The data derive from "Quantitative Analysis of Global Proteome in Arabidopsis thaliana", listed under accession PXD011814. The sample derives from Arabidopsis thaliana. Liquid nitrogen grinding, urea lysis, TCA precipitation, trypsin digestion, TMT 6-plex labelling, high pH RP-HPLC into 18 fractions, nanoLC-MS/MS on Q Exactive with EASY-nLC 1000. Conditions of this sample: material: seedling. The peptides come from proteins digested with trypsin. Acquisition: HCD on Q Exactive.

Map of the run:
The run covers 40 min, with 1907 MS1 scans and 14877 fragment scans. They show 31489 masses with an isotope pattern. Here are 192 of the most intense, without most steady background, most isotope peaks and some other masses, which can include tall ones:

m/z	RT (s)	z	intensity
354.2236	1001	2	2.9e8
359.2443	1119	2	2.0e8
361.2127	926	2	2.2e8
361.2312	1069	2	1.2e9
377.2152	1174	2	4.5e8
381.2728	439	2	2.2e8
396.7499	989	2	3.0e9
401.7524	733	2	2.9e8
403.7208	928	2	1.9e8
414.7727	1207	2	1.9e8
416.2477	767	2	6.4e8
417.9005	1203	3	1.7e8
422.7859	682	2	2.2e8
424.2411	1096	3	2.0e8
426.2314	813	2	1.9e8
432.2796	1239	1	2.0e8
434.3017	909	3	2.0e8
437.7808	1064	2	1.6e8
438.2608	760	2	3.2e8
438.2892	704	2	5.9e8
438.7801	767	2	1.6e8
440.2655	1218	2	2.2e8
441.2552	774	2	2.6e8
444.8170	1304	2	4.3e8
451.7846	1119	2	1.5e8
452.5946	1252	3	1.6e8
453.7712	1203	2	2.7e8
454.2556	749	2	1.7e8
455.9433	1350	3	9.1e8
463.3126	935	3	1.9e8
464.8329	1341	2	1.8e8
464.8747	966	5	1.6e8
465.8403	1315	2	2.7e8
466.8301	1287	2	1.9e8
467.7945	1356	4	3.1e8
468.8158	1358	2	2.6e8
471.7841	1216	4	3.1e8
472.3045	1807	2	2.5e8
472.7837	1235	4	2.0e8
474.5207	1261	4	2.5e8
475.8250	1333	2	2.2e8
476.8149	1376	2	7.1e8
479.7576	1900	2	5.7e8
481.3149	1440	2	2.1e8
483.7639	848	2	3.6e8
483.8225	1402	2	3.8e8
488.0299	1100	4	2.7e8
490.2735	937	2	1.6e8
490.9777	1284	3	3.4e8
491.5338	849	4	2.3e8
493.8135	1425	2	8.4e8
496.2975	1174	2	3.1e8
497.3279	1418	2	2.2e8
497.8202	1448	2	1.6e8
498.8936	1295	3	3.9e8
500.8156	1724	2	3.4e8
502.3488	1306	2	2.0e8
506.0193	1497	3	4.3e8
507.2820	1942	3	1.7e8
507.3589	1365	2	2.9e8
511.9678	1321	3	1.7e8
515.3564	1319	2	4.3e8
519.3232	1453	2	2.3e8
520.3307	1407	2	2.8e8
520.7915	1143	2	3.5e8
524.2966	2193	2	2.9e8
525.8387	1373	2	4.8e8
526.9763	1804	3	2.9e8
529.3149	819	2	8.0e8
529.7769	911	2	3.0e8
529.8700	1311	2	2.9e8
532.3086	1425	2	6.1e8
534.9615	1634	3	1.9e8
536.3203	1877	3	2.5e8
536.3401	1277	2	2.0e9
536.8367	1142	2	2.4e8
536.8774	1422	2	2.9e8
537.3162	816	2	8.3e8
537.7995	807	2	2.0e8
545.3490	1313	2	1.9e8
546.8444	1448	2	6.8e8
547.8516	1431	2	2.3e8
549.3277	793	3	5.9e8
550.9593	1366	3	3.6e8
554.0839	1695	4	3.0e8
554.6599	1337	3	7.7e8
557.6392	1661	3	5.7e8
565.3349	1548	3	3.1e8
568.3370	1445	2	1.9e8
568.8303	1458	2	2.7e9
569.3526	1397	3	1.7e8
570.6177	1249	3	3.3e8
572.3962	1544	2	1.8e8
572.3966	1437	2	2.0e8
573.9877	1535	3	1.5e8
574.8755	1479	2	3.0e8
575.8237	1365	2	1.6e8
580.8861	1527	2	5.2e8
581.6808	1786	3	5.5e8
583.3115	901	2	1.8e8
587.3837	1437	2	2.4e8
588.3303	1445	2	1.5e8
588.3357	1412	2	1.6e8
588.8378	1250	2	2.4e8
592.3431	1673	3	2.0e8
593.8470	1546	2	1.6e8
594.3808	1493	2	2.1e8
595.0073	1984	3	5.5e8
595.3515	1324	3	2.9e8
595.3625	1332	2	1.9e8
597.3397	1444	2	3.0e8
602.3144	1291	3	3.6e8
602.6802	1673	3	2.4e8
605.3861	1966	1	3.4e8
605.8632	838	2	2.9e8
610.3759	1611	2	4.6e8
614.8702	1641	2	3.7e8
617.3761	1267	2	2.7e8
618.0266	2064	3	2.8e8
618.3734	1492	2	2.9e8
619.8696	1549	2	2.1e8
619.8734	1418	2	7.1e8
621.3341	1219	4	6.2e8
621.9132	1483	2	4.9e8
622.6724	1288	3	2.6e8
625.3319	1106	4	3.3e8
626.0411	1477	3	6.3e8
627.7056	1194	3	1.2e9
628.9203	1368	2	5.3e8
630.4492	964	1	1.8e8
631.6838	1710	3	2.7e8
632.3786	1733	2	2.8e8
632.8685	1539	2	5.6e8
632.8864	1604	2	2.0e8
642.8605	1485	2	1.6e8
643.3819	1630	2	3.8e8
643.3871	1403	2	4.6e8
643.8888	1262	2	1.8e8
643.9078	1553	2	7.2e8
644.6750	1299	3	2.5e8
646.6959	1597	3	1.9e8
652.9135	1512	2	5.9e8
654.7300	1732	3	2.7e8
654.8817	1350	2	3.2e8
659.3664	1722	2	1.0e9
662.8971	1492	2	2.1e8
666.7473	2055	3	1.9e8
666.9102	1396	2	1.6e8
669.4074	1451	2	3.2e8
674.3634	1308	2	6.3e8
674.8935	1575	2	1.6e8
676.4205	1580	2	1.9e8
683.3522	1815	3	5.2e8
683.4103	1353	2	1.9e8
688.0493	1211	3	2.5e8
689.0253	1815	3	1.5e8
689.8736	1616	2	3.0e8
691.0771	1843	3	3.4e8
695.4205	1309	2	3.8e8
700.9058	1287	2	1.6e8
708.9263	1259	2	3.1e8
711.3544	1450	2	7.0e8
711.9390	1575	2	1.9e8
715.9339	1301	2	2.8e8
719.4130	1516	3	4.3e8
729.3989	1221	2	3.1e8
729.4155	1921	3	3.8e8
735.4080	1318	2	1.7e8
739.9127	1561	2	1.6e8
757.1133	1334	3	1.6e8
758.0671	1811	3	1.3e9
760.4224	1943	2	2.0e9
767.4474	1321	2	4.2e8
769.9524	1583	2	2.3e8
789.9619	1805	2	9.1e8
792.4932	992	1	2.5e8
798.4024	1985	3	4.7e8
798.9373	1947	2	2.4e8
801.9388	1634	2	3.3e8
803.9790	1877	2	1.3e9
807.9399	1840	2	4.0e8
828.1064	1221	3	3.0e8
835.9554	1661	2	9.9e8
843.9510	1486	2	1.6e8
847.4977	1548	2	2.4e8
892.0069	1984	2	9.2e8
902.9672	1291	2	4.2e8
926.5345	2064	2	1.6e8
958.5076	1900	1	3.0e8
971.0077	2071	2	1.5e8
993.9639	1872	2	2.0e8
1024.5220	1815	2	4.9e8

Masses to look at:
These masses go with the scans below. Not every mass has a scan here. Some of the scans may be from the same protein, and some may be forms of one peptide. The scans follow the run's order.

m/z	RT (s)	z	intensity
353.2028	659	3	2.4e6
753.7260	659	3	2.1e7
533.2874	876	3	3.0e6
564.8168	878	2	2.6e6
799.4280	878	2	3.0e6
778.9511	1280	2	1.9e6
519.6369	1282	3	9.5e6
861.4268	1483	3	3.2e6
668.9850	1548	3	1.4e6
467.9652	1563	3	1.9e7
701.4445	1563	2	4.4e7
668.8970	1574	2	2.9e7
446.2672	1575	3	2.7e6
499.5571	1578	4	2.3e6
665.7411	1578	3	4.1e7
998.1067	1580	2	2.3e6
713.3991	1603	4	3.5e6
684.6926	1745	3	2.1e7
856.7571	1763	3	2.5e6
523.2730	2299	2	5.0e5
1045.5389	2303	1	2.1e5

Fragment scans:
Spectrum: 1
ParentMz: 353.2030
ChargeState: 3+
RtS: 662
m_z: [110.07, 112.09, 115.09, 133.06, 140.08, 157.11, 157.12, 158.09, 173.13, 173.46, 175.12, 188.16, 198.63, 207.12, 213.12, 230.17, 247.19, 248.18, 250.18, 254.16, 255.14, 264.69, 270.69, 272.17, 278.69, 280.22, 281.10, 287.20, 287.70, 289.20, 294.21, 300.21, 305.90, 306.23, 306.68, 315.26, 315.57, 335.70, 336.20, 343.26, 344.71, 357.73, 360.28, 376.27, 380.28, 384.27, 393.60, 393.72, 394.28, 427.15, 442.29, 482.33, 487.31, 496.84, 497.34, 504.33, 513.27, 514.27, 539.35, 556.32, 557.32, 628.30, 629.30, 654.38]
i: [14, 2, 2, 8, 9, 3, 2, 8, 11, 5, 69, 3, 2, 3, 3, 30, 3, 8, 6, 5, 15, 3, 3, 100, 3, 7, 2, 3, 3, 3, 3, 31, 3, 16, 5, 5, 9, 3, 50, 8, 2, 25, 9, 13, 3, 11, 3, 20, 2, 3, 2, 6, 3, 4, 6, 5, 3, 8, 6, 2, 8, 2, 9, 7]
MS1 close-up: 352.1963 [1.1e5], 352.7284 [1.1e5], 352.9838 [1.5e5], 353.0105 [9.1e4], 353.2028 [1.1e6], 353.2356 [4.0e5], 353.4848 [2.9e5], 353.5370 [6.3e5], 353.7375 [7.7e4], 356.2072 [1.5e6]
Explained peaks:
175.12  y1
272.17  y2
343.26  b1
250.18  b2++
278.69  b3++
336.20  b4++
393.72  b5++
157.11  y1-H2O
158.09  y1-NH3
254.16  y2-H2O
255.14  y2-NH3
482.33  b2-NH3
539.35  b3-NH3
654.38  b4-NH3
112.09  R-NH3 immonium
230.17  whole tag
Likeliest peptide: (+229.16)-LRGDDPR (high, 95%)

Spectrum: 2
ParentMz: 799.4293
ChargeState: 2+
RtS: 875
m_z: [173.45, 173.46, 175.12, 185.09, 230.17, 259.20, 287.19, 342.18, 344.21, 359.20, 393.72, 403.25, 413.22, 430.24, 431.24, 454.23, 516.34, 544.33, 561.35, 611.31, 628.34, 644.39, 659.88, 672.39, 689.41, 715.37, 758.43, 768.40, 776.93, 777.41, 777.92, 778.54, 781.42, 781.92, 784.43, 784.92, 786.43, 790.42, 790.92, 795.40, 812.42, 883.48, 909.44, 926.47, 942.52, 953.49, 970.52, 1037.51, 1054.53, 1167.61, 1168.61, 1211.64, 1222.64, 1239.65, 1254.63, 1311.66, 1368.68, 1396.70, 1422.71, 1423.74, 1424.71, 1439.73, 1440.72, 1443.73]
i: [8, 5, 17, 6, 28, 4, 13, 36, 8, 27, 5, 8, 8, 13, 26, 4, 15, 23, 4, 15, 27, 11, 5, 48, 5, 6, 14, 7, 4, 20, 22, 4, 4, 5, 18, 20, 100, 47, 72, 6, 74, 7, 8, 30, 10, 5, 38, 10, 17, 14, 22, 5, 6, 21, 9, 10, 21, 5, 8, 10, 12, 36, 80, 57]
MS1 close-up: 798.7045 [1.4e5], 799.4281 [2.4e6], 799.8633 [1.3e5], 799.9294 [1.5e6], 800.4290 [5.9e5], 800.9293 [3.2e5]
Explained peaks:
175.12  y1
359.20  y3
430.24  y4
628.34  y6
715.37  y7
812.42  y8
926.47  y9
1054.53  y10
1167.61  y11
1254.63  y12
1311.66  y13
287.19  b1
344.21  b2
431.24  b3
544.33  b4
672.39  b5
786.43  b6
883.48  b7
970.52  b8
1168.61  b10
1239.65  b11
1423.74  b13
342.18  y3-NH3
413.22  y4-NH3
611.31  y6-NH3
795.40  y8-NH3
909.44  y9-NH3
1037.51  y10-NH3
953.49  b8-NH3
259.20  a1
403.25  a3
516.34  a4
644.39  a5
758.43  a6
942.52  a8
790.42  precursor-H2O++
790.92  precursor-NH3++
185.09  internal PS
454.23  internal PSPTA
230.17  whole tag
Likeliest peptide: (+229.16)-GGSLQNPSPTAPSR (very high, 99%)

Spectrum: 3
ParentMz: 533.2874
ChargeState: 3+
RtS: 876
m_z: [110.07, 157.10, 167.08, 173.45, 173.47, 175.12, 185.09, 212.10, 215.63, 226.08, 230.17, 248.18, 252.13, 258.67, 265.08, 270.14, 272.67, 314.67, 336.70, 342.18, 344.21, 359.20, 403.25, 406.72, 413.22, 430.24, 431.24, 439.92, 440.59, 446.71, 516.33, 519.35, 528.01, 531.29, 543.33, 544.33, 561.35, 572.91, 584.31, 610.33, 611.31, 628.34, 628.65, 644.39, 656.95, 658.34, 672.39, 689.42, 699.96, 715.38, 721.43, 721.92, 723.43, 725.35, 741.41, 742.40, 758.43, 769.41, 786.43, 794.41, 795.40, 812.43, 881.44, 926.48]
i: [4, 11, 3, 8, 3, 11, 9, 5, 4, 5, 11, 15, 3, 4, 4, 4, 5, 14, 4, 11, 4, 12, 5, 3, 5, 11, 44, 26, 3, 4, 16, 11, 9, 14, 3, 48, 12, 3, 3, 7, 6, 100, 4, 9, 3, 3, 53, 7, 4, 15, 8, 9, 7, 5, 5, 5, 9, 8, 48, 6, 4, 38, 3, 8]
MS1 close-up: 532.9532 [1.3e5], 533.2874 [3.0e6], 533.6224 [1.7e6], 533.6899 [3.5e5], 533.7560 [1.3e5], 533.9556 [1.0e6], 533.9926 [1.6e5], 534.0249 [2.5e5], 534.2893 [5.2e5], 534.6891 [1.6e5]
The same neutral mass as scan 2, in a different charge state and at about the same time. Shared peaks include scan 2's b6, y1, y3, y4, y6, y7, y8 and y9.
Explained peaks:
175.12  y1
359.20  y3
430.24  y4
531.29  y5
628.34  y6
314.67  y6++
715.38  y7
812.43  y8
406.72  y8++
926.48  y9
584.31  y11++
344.21  b2
431.24  b3
544.33  b4
672.39  b5
786.43  b6
342.18  y3-NH3
610.33  y6-H2O
611.31  y6-NH3
794.41  y8-H2O
795.40  y8-NH3
769.41  b6-NH3
403.25  a3
516.33  a4
644.39  a5
157.10  internal PS-CO
167.08  internal PS-H2O
185.09  internal PS
212.10  internal NP
270.14  internal PTA
230.17  whole tag
Likeliest peptide: (+229.16)-GGSLQNPSPTAPSR (very high, 99%)

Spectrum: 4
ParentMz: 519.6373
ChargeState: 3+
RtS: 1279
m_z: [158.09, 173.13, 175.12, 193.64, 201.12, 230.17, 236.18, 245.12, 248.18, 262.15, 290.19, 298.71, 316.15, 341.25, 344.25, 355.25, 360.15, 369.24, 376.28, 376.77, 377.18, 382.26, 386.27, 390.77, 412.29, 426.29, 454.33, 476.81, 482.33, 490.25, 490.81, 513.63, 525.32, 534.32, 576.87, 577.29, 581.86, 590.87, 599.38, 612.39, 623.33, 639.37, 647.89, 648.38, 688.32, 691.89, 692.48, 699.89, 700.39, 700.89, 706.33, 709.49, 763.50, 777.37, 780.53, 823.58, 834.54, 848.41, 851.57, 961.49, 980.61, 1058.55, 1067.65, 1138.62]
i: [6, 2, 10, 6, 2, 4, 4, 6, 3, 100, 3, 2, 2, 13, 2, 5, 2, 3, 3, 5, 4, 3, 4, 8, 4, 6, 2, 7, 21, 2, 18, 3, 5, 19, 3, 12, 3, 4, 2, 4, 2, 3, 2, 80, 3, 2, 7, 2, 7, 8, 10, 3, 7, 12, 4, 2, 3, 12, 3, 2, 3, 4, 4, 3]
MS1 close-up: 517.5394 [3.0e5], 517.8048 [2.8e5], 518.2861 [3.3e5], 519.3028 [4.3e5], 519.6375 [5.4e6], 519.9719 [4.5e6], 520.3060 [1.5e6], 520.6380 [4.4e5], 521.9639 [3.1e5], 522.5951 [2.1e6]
Explained peaks:
175.12  y1
262.15  y2
377.18  y3
577.29  y5
706.33  y6
777.37  y7
848.41  y8
961.49  y9
1058.55  y10
386.27  b1
193.64  b1++
298.71  b3++
709.49  b4
355.25  b4++
780.53  b5
390.77  b5++
851.57  b6
426.29  b6++
980.61  b7
490.81  b7++
1067.65  b8
534.32  b8++
590.87  b9++
648.38  b10++
691.89  b11++
158.09  y1-NH3
245.12  y2-NH3
360.15  y3-NH3
482.33  b2-NH3
290.19  b3-NH3++
763.50  b5-NH3
382.26  b5-NH3++
834.54  b6-NH3
525.32  b8-H2O++
581.86  b9-H2O++
639.37  b10-H2O++
513.63  precursor-H2O+++
173.13  internal SL-CO
201.12  internal SL
316.15  internal SLD
230.17  whole tag
Likeliest peptide: (+229.16)-RLPLAAESLDSR (very high, 99%)

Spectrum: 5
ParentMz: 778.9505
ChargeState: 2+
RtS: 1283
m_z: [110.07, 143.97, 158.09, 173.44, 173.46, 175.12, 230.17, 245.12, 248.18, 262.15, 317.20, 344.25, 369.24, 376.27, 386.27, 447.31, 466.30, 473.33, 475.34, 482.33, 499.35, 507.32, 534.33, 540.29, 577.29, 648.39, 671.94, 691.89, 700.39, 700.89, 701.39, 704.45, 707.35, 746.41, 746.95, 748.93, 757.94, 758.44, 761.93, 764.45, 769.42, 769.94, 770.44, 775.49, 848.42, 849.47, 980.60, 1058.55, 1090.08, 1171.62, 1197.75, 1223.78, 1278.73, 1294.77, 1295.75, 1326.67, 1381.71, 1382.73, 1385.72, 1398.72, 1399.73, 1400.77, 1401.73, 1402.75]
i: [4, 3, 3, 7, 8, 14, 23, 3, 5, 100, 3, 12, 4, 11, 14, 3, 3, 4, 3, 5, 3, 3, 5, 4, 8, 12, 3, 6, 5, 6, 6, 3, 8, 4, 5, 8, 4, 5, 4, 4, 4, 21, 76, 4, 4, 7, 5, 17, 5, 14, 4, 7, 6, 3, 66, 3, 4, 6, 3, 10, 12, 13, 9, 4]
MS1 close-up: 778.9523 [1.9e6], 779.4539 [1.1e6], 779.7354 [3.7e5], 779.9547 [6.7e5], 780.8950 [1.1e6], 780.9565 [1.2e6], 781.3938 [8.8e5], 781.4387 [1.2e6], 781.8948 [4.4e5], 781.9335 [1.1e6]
Same neutral mass as scan 4, at another charge and at about the same time. The peaks in common include that scan's b8++, b10++, b11++, y1, y2, y5, y8 and y10.
Explained peaks:
175.12  y1
262.15  y2
577.29  y5
848.42  y8
1058.55  y10
1171.62  y11
386.27  b1
499.35  b2
980.60  b7
534.33  b8++
1295.75  b10
648.39  b10++
691.89  b11++
158.09  y1-NH3
245.12  y2-NH3
482.33  b2-NH3
1278.73  b10-NH3
769.94  precursor-H2O++
770.44  precursor-NH3++
230.17  whole tag
Likeliest peptide: (+229.16)-RLPLAAESLDSR (very high, 99%)

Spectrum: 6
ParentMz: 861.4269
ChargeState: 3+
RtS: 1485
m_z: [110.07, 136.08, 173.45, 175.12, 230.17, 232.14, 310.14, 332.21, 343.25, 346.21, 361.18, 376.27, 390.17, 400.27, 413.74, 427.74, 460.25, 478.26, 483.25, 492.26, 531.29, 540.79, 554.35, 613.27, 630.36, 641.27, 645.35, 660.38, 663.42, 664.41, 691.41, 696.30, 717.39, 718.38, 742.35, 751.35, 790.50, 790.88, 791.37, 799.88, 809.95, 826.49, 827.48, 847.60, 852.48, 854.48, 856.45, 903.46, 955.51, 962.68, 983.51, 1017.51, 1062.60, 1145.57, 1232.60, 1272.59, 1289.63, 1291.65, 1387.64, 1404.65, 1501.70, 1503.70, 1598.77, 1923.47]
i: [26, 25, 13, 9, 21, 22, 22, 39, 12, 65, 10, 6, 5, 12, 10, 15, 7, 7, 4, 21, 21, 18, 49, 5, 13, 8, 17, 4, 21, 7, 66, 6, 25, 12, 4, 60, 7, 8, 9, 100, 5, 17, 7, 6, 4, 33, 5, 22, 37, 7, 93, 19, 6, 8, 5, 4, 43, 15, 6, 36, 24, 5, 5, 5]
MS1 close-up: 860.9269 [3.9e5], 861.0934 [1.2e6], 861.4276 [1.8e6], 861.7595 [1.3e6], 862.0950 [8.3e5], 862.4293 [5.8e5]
Explained peaks:
175.12  y1
232.14  y2
361.18  y3
460.25  y4
531.29  y5
630.36  y6
717.39  y7
903.46  y8
1017.51  y9
1145.57  y10
1232.60  y11
1289.63  y12
1404.65  y13
1501.70  y14
751.35  y14++
1598.77  y15
799.88  y15++
343.25  b1
400.27  b2
554.35  b4
691.41  b5
346.21  b5++
854.48  b6
427.74  b6++
983.51  b7
492.26  b7++
540.79  b8++
1272.59  y12-NH3
742.35  y14-H2O++
790.88  y15-H2O++
791.37  y15-NH3++
483.25  b7-H2O++
955.51  a7
310.14  internal PPN(+0.98)
390.17  internal YEP
110.07  H immonium
136.08  Y immonium
230.17  whole tag
Likeliest peptide: (+229.16)-IGPGHYEPPN(+0.98)GSQNWSVAVEGR selected as M+1 (high, 90%)

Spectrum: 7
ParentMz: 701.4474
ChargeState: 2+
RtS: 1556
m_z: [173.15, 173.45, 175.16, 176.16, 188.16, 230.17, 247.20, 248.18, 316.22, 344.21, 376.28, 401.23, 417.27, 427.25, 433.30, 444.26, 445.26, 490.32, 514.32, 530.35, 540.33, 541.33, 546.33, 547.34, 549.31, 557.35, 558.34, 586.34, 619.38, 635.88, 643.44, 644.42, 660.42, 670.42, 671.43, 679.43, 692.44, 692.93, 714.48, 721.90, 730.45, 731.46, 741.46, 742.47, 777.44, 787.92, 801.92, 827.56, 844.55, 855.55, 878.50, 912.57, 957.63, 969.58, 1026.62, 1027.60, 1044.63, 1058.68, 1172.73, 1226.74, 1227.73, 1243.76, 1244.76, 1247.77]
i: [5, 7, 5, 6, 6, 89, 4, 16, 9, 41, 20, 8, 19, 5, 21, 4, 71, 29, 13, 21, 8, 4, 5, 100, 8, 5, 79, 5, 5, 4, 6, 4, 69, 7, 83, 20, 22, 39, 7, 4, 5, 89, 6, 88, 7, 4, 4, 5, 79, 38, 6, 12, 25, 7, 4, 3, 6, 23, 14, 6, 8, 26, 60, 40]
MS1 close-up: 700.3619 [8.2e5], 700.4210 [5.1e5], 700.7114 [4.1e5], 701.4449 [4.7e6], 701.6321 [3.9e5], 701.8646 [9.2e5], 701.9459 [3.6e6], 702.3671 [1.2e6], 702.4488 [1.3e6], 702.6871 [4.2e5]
Explained peaks:
376.28  y1
433.30  y2
490.32  y3
547.34  y4
660.42  y5
731.46  y6
844.55  y7
957.63  y8
1058.68  y9
344.21  b1
445.26  b2
558.34  b3
671.43  b4
742.47  b5
855.55  b6
912.57  b7
969.58  b8
427.25  b2-H2O
540.33  b3-H2O
316.22  a1
417.27  a2
530.35  a3
643.44  a4
827.56  a6
692.44  precursor-H2O++
692.93  precursor-NH3++
230.17  whole tag
Likeliest peptide: (+229.16)-NTILALGGGK(+229.16) (very high, 99%)

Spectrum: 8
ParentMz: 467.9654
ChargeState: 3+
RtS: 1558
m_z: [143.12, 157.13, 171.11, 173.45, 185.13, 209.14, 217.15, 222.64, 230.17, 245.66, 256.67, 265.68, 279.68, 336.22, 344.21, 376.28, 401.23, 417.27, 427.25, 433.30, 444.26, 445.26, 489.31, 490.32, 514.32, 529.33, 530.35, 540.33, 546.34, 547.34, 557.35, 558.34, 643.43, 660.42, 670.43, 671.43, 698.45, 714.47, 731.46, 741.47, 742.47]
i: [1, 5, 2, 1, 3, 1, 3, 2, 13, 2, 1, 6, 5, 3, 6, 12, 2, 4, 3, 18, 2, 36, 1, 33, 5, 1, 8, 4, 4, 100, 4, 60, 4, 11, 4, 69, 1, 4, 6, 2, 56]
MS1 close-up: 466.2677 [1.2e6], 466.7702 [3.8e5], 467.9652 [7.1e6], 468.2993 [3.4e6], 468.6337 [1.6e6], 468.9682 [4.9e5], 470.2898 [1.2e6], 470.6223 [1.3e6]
Same neutral mass as scan 7, at another charge and at about the same time. Recurring here: that scan's b4, b5, y1, y2, y3, y4, y5 and y6.
Explained peaks:
376.28  y1
433.30  y2
217.15  y2++
490.32  y3
245.66  y3++
547.34  y4
660.42  y5
731.46  y6
344.21  b1
445.26  b2
558.34  b3
671.43  b4
742.47  b5
529.33  y4-H2O
427.25  b2-H2O
540.33  b3-H2O
417.27  a2
530.35  a3
643.43  a4
714.47  a5
143.12  internal LG-CO
157.13  internal LA-CO
171.11  internal LG
185.13  internal LA
230.17  whole tag
Likeliest peptide: (+229.16)-NTILALGGGK(+229.16) (very high, 99%)

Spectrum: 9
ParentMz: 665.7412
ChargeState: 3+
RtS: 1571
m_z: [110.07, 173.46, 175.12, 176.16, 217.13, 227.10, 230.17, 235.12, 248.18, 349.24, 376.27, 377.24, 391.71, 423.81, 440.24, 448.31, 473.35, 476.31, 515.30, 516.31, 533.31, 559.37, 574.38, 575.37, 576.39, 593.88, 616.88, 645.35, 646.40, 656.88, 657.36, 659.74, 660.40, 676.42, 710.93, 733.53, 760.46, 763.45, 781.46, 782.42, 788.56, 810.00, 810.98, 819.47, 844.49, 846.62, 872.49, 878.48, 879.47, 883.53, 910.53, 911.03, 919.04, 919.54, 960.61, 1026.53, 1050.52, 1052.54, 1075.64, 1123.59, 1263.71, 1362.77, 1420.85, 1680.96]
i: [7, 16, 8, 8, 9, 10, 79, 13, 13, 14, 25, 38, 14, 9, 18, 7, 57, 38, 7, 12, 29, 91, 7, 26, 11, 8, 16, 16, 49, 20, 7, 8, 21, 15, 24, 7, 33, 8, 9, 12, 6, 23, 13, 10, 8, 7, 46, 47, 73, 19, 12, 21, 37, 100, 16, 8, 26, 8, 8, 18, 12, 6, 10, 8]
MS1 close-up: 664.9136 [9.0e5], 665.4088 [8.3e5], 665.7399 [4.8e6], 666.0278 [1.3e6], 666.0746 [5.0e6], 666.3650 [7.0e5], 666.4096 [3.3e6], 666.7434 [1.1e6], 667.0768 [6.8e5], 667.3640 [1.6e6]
Explained peaks:
376.27  y1
733.53  y2
846.62  y3
423.81  y3++
473.35  y4++
559.37  y6++
616.88  y7++
660.40  y8++
1420.85  y9
710.93  y9++
760.46  y10++
810.00  y11++
377.24  b1
476.31  b2
575.37  b3
676.42  b4
763.45  b5
878.48  b6
1050.52  b8
349.24  a1
448.31  a2
659.74  precursor-H2O+++
230.17  whole tag
Likeliest peptide: (+229.16)-FVVTSN(+0.98)GDVLK(+229.16)K(+229.16) (very high, 99%)

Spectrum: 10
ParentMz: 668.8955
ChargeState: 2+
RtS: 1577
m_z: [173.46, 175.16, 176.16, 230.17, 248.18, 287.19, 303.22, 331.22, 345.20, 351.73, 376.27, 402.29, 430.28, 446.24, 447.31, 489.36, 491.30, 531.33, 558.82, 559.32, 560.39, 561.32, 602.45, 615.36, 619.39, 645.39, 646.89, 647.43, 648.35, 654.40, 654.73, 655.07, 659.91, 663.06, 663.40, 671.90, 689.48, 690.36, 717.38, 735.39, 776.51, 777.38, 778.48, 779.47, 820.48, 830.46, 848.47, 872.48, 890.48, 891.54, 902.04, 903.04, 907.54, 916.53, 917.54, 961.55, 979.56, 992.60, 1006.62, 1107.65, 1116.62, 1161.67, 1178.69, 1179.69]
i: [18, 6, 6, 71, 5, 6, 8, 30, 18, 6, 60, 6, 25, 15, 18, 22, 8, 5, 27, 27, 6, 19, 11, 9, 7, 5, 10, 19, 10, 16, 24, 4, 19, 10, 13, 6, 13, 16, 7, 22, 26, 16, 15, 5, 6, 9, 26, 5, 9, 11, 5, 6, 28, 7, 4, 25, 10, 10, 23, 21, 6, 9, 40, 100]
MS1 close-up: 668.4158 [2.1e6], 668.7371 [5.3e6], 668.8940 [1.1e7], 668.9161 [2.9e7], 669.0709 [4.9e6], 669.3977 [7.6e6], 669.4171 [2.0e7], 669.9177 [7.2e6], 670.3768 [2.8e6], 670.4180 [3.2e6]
Explained peaks:
376.27  y1
447.31  y2
560.39  y3
647.43  y4
778.48  y5
992.60  y7
345.20  b1
446.24  b2
559.32  b3
690.36  b4
890.48  b6
430.28  y2-NH3
872.48  b6-H2O
531.33  a3
230.17  whole tag
Likeliest peptide: (+229.16)-DTLMSIAK(+229.16) (very high, 99%)
Probable second peptide in the scan: (+229.16)-TVMSSIIK(+229.16), 2+, precursor 668.92. Ions: y2 489.36, b3 561.32, y3 602.45, b5 735.39, y5 776.51, b6 848.47, y6 907.54, y7 1006.62

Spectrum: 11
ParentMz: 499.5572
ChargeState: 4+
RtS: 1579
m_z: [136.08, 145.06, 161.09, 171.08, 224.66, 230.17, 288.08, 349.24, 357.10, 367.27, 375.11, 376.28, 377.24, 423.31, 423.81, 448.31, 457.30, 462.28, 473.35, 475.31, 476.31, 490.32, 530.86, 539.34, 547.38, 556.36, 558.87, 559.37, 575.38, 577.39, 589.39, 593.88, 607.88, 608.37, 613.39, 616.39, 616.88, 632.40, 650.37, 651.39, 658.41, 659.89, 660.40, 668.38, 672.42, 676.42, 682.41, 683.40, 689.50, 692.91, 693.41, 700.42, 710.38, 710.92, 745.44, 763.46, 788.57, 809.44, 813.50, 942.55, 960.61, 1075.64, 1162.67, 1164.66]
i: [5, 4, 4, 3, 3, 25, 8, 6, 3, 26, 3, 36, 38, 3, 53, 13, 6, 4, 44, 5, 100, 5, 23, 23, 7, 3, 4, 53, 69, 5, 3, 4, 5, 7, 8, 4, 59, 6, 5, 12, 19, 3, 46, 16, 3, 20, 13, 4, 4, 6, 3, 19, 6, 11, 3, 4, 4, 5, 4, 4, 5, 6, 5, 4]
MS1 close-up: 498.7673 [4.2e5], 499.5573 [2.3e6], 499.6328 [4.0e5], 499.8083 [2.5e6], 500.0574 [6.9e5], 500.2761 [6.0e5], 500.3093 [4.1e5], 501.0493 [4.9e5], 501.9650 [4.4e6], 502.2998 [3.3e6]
The same neutral mass as scan 9, in a different charge state and at about the same time. Recurring here: scan 9's b5, y1, y3++, y4++, y6++, y7++, y8++ and y9++.
Explained peaks:
376.28  y1
367.27  y2++
423.81  y3++
473.35  y4++
530.86  y5++
559.37  y6++
616.88  y7++
660.40  y8++
710.92  y9++
377.24  b1
476.31  b2
575.38  b3
676.42  b4
763.46  b5
607.88  y7-H2O++
608.37  y7-NH3++
651.39  y8-H2O++
658.41  b4-H2O
745.44  b5-H2O
349.24  a1
448.31  a2
547.38  a3
288.08  internal N(+0.98)GD
375.11  internal SN(+0.98)GD
230.17  whole tag
Likeliest peptide: (+229.16)-FVVTSN(+0.98)GDVLK(+229.16)K(+229.16) (very high, 99%)

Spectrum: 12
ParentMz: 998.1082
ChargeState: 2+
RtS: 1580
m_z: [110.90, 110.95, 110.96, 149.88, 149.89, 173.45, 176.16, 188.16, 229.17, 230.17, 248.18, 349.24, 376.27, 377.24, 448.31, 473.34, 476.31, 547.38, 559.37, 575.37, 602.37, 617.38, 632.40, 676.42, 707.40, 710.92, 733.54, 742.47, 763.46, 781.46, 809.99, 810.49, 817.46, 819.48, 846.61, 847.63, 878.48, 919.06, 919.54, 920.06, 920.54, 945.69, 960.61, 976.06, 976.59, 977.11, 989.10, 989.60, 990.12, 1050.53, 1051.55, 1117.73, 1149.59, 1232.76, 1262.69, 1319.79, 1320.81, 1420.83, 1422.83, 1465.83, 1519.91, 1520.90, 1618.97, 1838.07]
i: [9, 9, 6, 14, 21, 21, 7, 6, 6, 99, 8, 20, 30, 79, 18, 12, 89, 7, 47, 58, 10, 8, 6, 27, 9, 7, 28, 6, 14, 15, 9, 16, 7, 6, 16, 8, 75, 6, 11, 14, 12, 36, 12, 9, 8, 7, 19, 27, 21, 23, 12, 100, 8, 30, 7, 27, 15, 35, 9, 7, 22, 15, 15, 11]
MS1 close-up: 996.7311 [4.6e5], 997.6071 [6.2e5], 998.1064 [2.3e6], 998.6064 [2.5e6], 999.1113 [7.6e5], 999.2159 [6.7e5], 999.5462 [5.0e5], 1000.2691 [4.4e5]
The same neutral mass as scan 9, at another charge and at about the same time. The peaks in common include that scan's b8, y1, y2, y3, y6++, y9, y9++ and y11++.
Explained peaks:
376.27  y1
733.54  y2
846.61  y3
945.69  y4
1117.73  y6
559.37  y6++
1232.76  y7
1319.79  y8
1420.83  y9
710.92  y9++
1519.91  y10
1618.97  y11
809.99  y11++
377.24  b1
476.31  b2
575.37  b3
676.42  b4
763.46  b5
878.48  b6
1050.53  b8
1149.59  b9
1262.69  b10
349.24  a1
448.31  a2
547.38  a3
989.10  precursor-H2O++
989.60  precursor-NH3++
230.17  whole tag
Likeliest peptide: (+229.16)-FVVTSN(+0.98)GDVLK(+229.16)K(+229.16) (very high, 99%)

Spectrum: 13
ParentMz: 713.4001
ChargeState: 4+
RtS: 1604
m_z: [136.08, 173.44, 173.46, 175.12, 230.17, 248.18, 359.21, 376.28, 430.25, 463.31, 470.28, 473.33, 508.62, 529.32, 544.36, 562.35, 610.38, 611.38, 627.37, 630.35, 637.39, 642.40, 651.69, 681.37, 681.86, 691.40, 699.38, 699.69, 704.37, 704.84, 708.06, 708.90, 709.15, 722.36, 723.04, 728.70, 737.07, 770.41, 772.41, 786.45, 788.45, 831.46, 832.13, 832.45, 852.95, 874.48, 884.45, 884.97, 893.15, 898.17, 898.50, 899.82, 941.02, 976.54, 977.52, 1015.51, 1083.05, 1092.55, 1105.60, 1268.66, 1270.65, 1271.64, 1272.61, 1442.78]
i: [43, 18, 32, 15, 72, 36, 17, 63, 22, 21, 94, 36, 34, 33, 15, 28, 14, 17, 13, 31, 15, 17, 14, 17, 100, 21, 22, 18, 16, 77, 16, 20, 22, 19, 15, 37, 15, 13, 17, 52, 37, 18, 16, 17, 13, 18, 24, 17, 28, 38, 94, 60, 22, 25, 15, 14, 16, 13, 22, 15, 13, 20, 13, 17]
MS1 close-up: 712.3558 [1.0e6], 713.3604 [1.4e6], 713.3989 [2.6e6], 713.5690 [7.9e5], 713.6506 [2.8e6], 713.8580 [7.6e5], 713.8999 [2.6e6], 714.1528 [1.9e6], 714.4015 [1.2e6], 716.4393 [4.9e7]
Explained peaks:
376.28  y1
637.39  y3
470.28  y7+++
508.62  y8+++
884.45  y10++
941.02  y11++
708.06  y14+++
737.07  y15+++
831.46  y18+++
359.21  b1
430.25  b2
529.32  b3
642.40  b4
786.45  b6
1442.78  b12
708.90  precursor-H2O++++
709.15  precursor-NH3++++
230.17  whole tag
Likeliest peptide: (+229.16)-EAVLSGIALEDDK(+229.16)REEFNK(+229.16) (very high, 99%)

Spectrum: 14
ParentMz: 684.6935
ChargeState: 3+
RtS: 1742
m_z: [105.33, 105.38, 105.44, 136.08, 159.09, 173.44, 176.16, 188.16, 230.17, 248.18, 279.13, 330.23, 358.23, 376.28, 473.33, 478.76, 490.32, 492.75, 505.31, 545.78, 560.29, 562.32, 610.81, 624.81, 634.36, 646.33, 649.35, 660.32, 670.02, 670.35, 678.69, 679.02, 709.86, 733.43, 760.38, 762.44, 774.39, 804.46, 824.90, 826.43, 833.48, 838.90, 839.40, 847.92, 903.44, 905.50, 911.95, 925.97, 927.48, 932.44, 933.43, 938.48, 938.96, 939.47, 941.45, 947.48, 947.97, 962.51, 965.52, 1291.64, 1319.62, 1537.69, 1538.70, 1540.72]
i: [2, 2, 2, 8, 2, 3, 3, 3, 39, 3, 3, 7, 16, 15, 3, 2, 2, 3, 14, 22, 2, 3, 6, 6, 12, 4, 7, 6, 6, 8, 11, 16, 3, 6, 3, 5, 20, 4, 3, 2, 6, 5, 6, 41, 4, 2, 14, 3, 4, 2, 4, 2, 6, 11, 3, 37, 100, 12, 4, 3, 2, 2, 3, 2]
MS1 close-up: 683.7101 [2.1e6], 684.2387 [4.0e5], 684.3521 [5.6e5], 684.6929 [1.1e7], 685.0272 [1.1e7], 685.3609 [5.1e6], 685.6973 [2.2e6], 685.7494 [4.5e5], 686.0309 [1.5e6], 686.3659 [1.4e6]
Explained peaks: no assignments
Likeliest peptide: no peptide assigned

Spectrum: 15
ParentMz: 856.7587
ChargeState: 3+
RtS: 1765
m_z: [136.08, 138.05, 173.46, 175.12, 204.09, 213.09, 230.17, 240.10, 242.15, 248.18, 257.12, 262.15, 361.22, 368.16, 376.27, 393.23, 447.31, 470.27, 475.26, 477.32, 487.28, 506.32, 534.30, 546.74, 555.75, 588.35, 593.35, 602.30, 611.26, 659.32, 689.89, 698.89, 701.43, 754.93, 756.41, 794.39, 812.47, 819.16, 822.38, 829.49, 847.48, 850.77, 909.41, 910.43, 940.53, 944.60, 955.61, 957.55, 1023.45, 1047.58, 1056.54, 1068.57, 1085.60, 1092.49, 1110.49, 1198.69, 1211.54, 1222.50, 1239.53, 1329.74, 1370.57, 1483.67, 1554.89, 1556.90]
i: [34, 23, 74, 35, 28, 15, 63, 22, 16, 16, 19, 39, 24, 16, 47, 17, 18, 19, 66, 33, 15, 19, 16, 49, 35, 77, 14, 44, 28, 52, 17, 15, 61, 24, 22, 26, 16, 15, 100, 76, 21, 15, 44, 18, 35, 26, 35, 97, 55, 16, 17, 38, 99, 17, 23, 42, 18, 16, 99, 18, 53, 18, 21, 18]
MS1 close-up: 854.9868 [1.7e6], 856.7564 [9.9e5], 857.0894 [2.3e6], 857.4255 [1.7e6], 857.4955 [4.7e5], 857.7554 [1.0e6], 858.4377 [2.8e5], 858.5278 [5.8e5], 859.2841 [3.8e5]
Explained peaks:
175.12  y1
262.15  y2
361.22  y3
475.26  y4
588.35  y5
701.43  y6
829.49  y7
957.55  y8
1085.60  y9
1198.69  y10
1329.74  y11
487.28  b2
602.30  b3
659.32  b4
822.38  b5
909.41  b6
1023.45  b7
1110.49  b8
1239.53  b9
1370.57  b10
1483.67  b11
812.47  y7-NH3
940.53  y8-NH3
470.27  y8-H2O++
1068.57  y9-NH3
534.30  y9-H2O++
1092.49  b8-H2O
1222.50  b9-NH3
794.39  a5
1211.54  a9
242.15  internal LQ
257.12  internal QQ
136.08  Y immonium
230.17  whole tag
Likeliest peptide: (+229.16)-EQDGYSNSEMLQQQILNVSR (very high, 99%)

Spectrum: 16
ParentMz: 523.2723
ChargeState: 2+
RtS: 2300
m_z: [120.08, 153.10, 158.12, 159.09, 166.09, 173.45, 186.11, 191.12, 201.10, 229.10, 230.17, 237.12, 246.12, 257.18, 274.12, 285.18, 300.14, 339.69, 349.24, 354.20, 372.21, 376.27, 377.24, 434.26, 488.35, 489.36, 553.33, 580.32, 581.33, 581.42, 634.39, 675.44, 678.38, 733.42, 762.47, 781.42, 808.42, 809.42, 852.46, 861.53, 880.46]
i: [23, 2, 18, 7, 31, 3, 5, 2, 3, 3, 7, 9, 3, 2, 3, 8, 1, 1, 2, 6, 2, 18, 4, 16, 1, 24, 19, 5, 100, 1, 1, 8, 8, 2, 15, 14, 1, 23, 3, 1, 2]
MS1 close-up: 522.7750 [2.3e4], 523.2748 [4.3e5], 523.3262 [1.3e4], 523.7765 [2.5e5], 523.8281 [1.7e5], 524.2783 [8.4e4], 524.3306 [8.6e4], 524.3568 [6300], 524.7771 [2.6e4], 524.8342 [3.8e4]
Explained peaks:
166.09  y1
237.12  y2
377.24  b1
434.26  b2
581.33  b3
678.38  b4
809.42  b5
880.46  b6
349.24  a1
553.33  a3
781.42  a5
852.46  a6
201.10  internal PM-CO
229.10  internal PM
300.14  internal PMA
120.08  F immonium
230.17  whole tag
Likeliest peptide: (+229.16)-FGFPMAF (very high, 99%)

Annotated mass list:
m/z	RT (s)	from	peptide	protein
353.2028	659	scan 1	(+229.16)-LRGDDPR	SEC24A
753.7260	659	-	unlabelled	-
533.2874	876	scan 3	(+229.16)-GGSLQNPSPTAPSR	DUF7725 domain-containing protein (A0A178UAS7)
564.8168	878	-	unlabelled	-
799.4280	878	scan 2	(+229.16)-GGSLQNPSPTAPSR	DUF7725 domain-containing protein (A0A178UAS7)
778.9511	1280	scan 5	(+229.16)-RLPLAAESLDSR	SEC24A
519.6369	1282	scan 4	(+229.16)-RLPLAAESLDSR	SEC24A
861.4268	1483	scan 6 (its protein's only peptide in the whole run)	(+229.16)-IGPGHYEPPN(+0.98)GSQNWSVAVEGR selected as M+1	AMY3 (rests on one peptide)
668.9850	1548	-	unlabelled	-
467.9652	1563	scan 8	(+229.16)-NTILALGGGK(+229.16)	CYOP (or a close relative)
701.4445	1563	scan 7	(+229.16)-NTILALGGGK(+229.16)	CYOP (or a close relative)
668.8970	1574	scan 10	(+229.16)-DTLMSIAK(+229.16)	CYOP (or a close relative)
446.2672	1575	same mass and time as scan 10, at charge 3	(+229.16)-DTLMSIAK(+229.16)	CYOP (or a close relative)
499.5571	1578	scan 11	(+229.16)-FVVTSN(+0.98)GDVLK(+229.16)K(+229.16)	AOR
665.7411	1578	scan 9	(+229.16)-FVVTSN(+0.98)GDVLK(+229.16)K(+229.16)	AOR
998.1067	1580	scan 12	(+229.16)-FVVTSN(+0.98)GDVLK(+229.16)K(+229.16)	AOR
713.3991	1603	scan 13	(+229.16)-EAVLSGIALEDDK(+229.16)REEFNK(+229.16)	CYOP
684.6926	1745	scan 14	unlabelled	-
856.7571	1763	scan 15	(+229.16)-EQDGYSNSEMLQQQILNVSR	DUF7725 domain-containing protein (A0A178UAS7)
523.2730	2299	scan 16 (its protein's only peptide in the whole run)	(+229.16)-FGFPMAF	At1g75680 (or a close relative) (rests on one peptide)
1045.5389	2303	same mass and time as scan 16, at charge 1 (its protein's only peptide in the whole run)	(+229.16)-FGFPMAF	At1g75680 (or a close relative) (rests on one peptide)

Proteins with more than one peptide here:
- Scans 1, 4 and 5: 2 peptides of Protein transport protein SEC24 A (SEC24A, Q9SFU0). These scans cover residues 593-599 and 913-924 of its 1038 residues.
- Scans 2, 3 and 15: 2 peptides of DUF7725 domain-containing protein (At5g53620, A0A178UAS7). These scans cover residues 13-26 and 63-82 of its 682 residues.
- Scans 7, 8, 10 and 13: 3 peptides of Probable cytosolic oligopeptidase A (CYOP, Q949P2). These scans cover residues 142-160, 527-534 and 662-671 of its 701 residues. 2 of the peptides could also come from a close relative.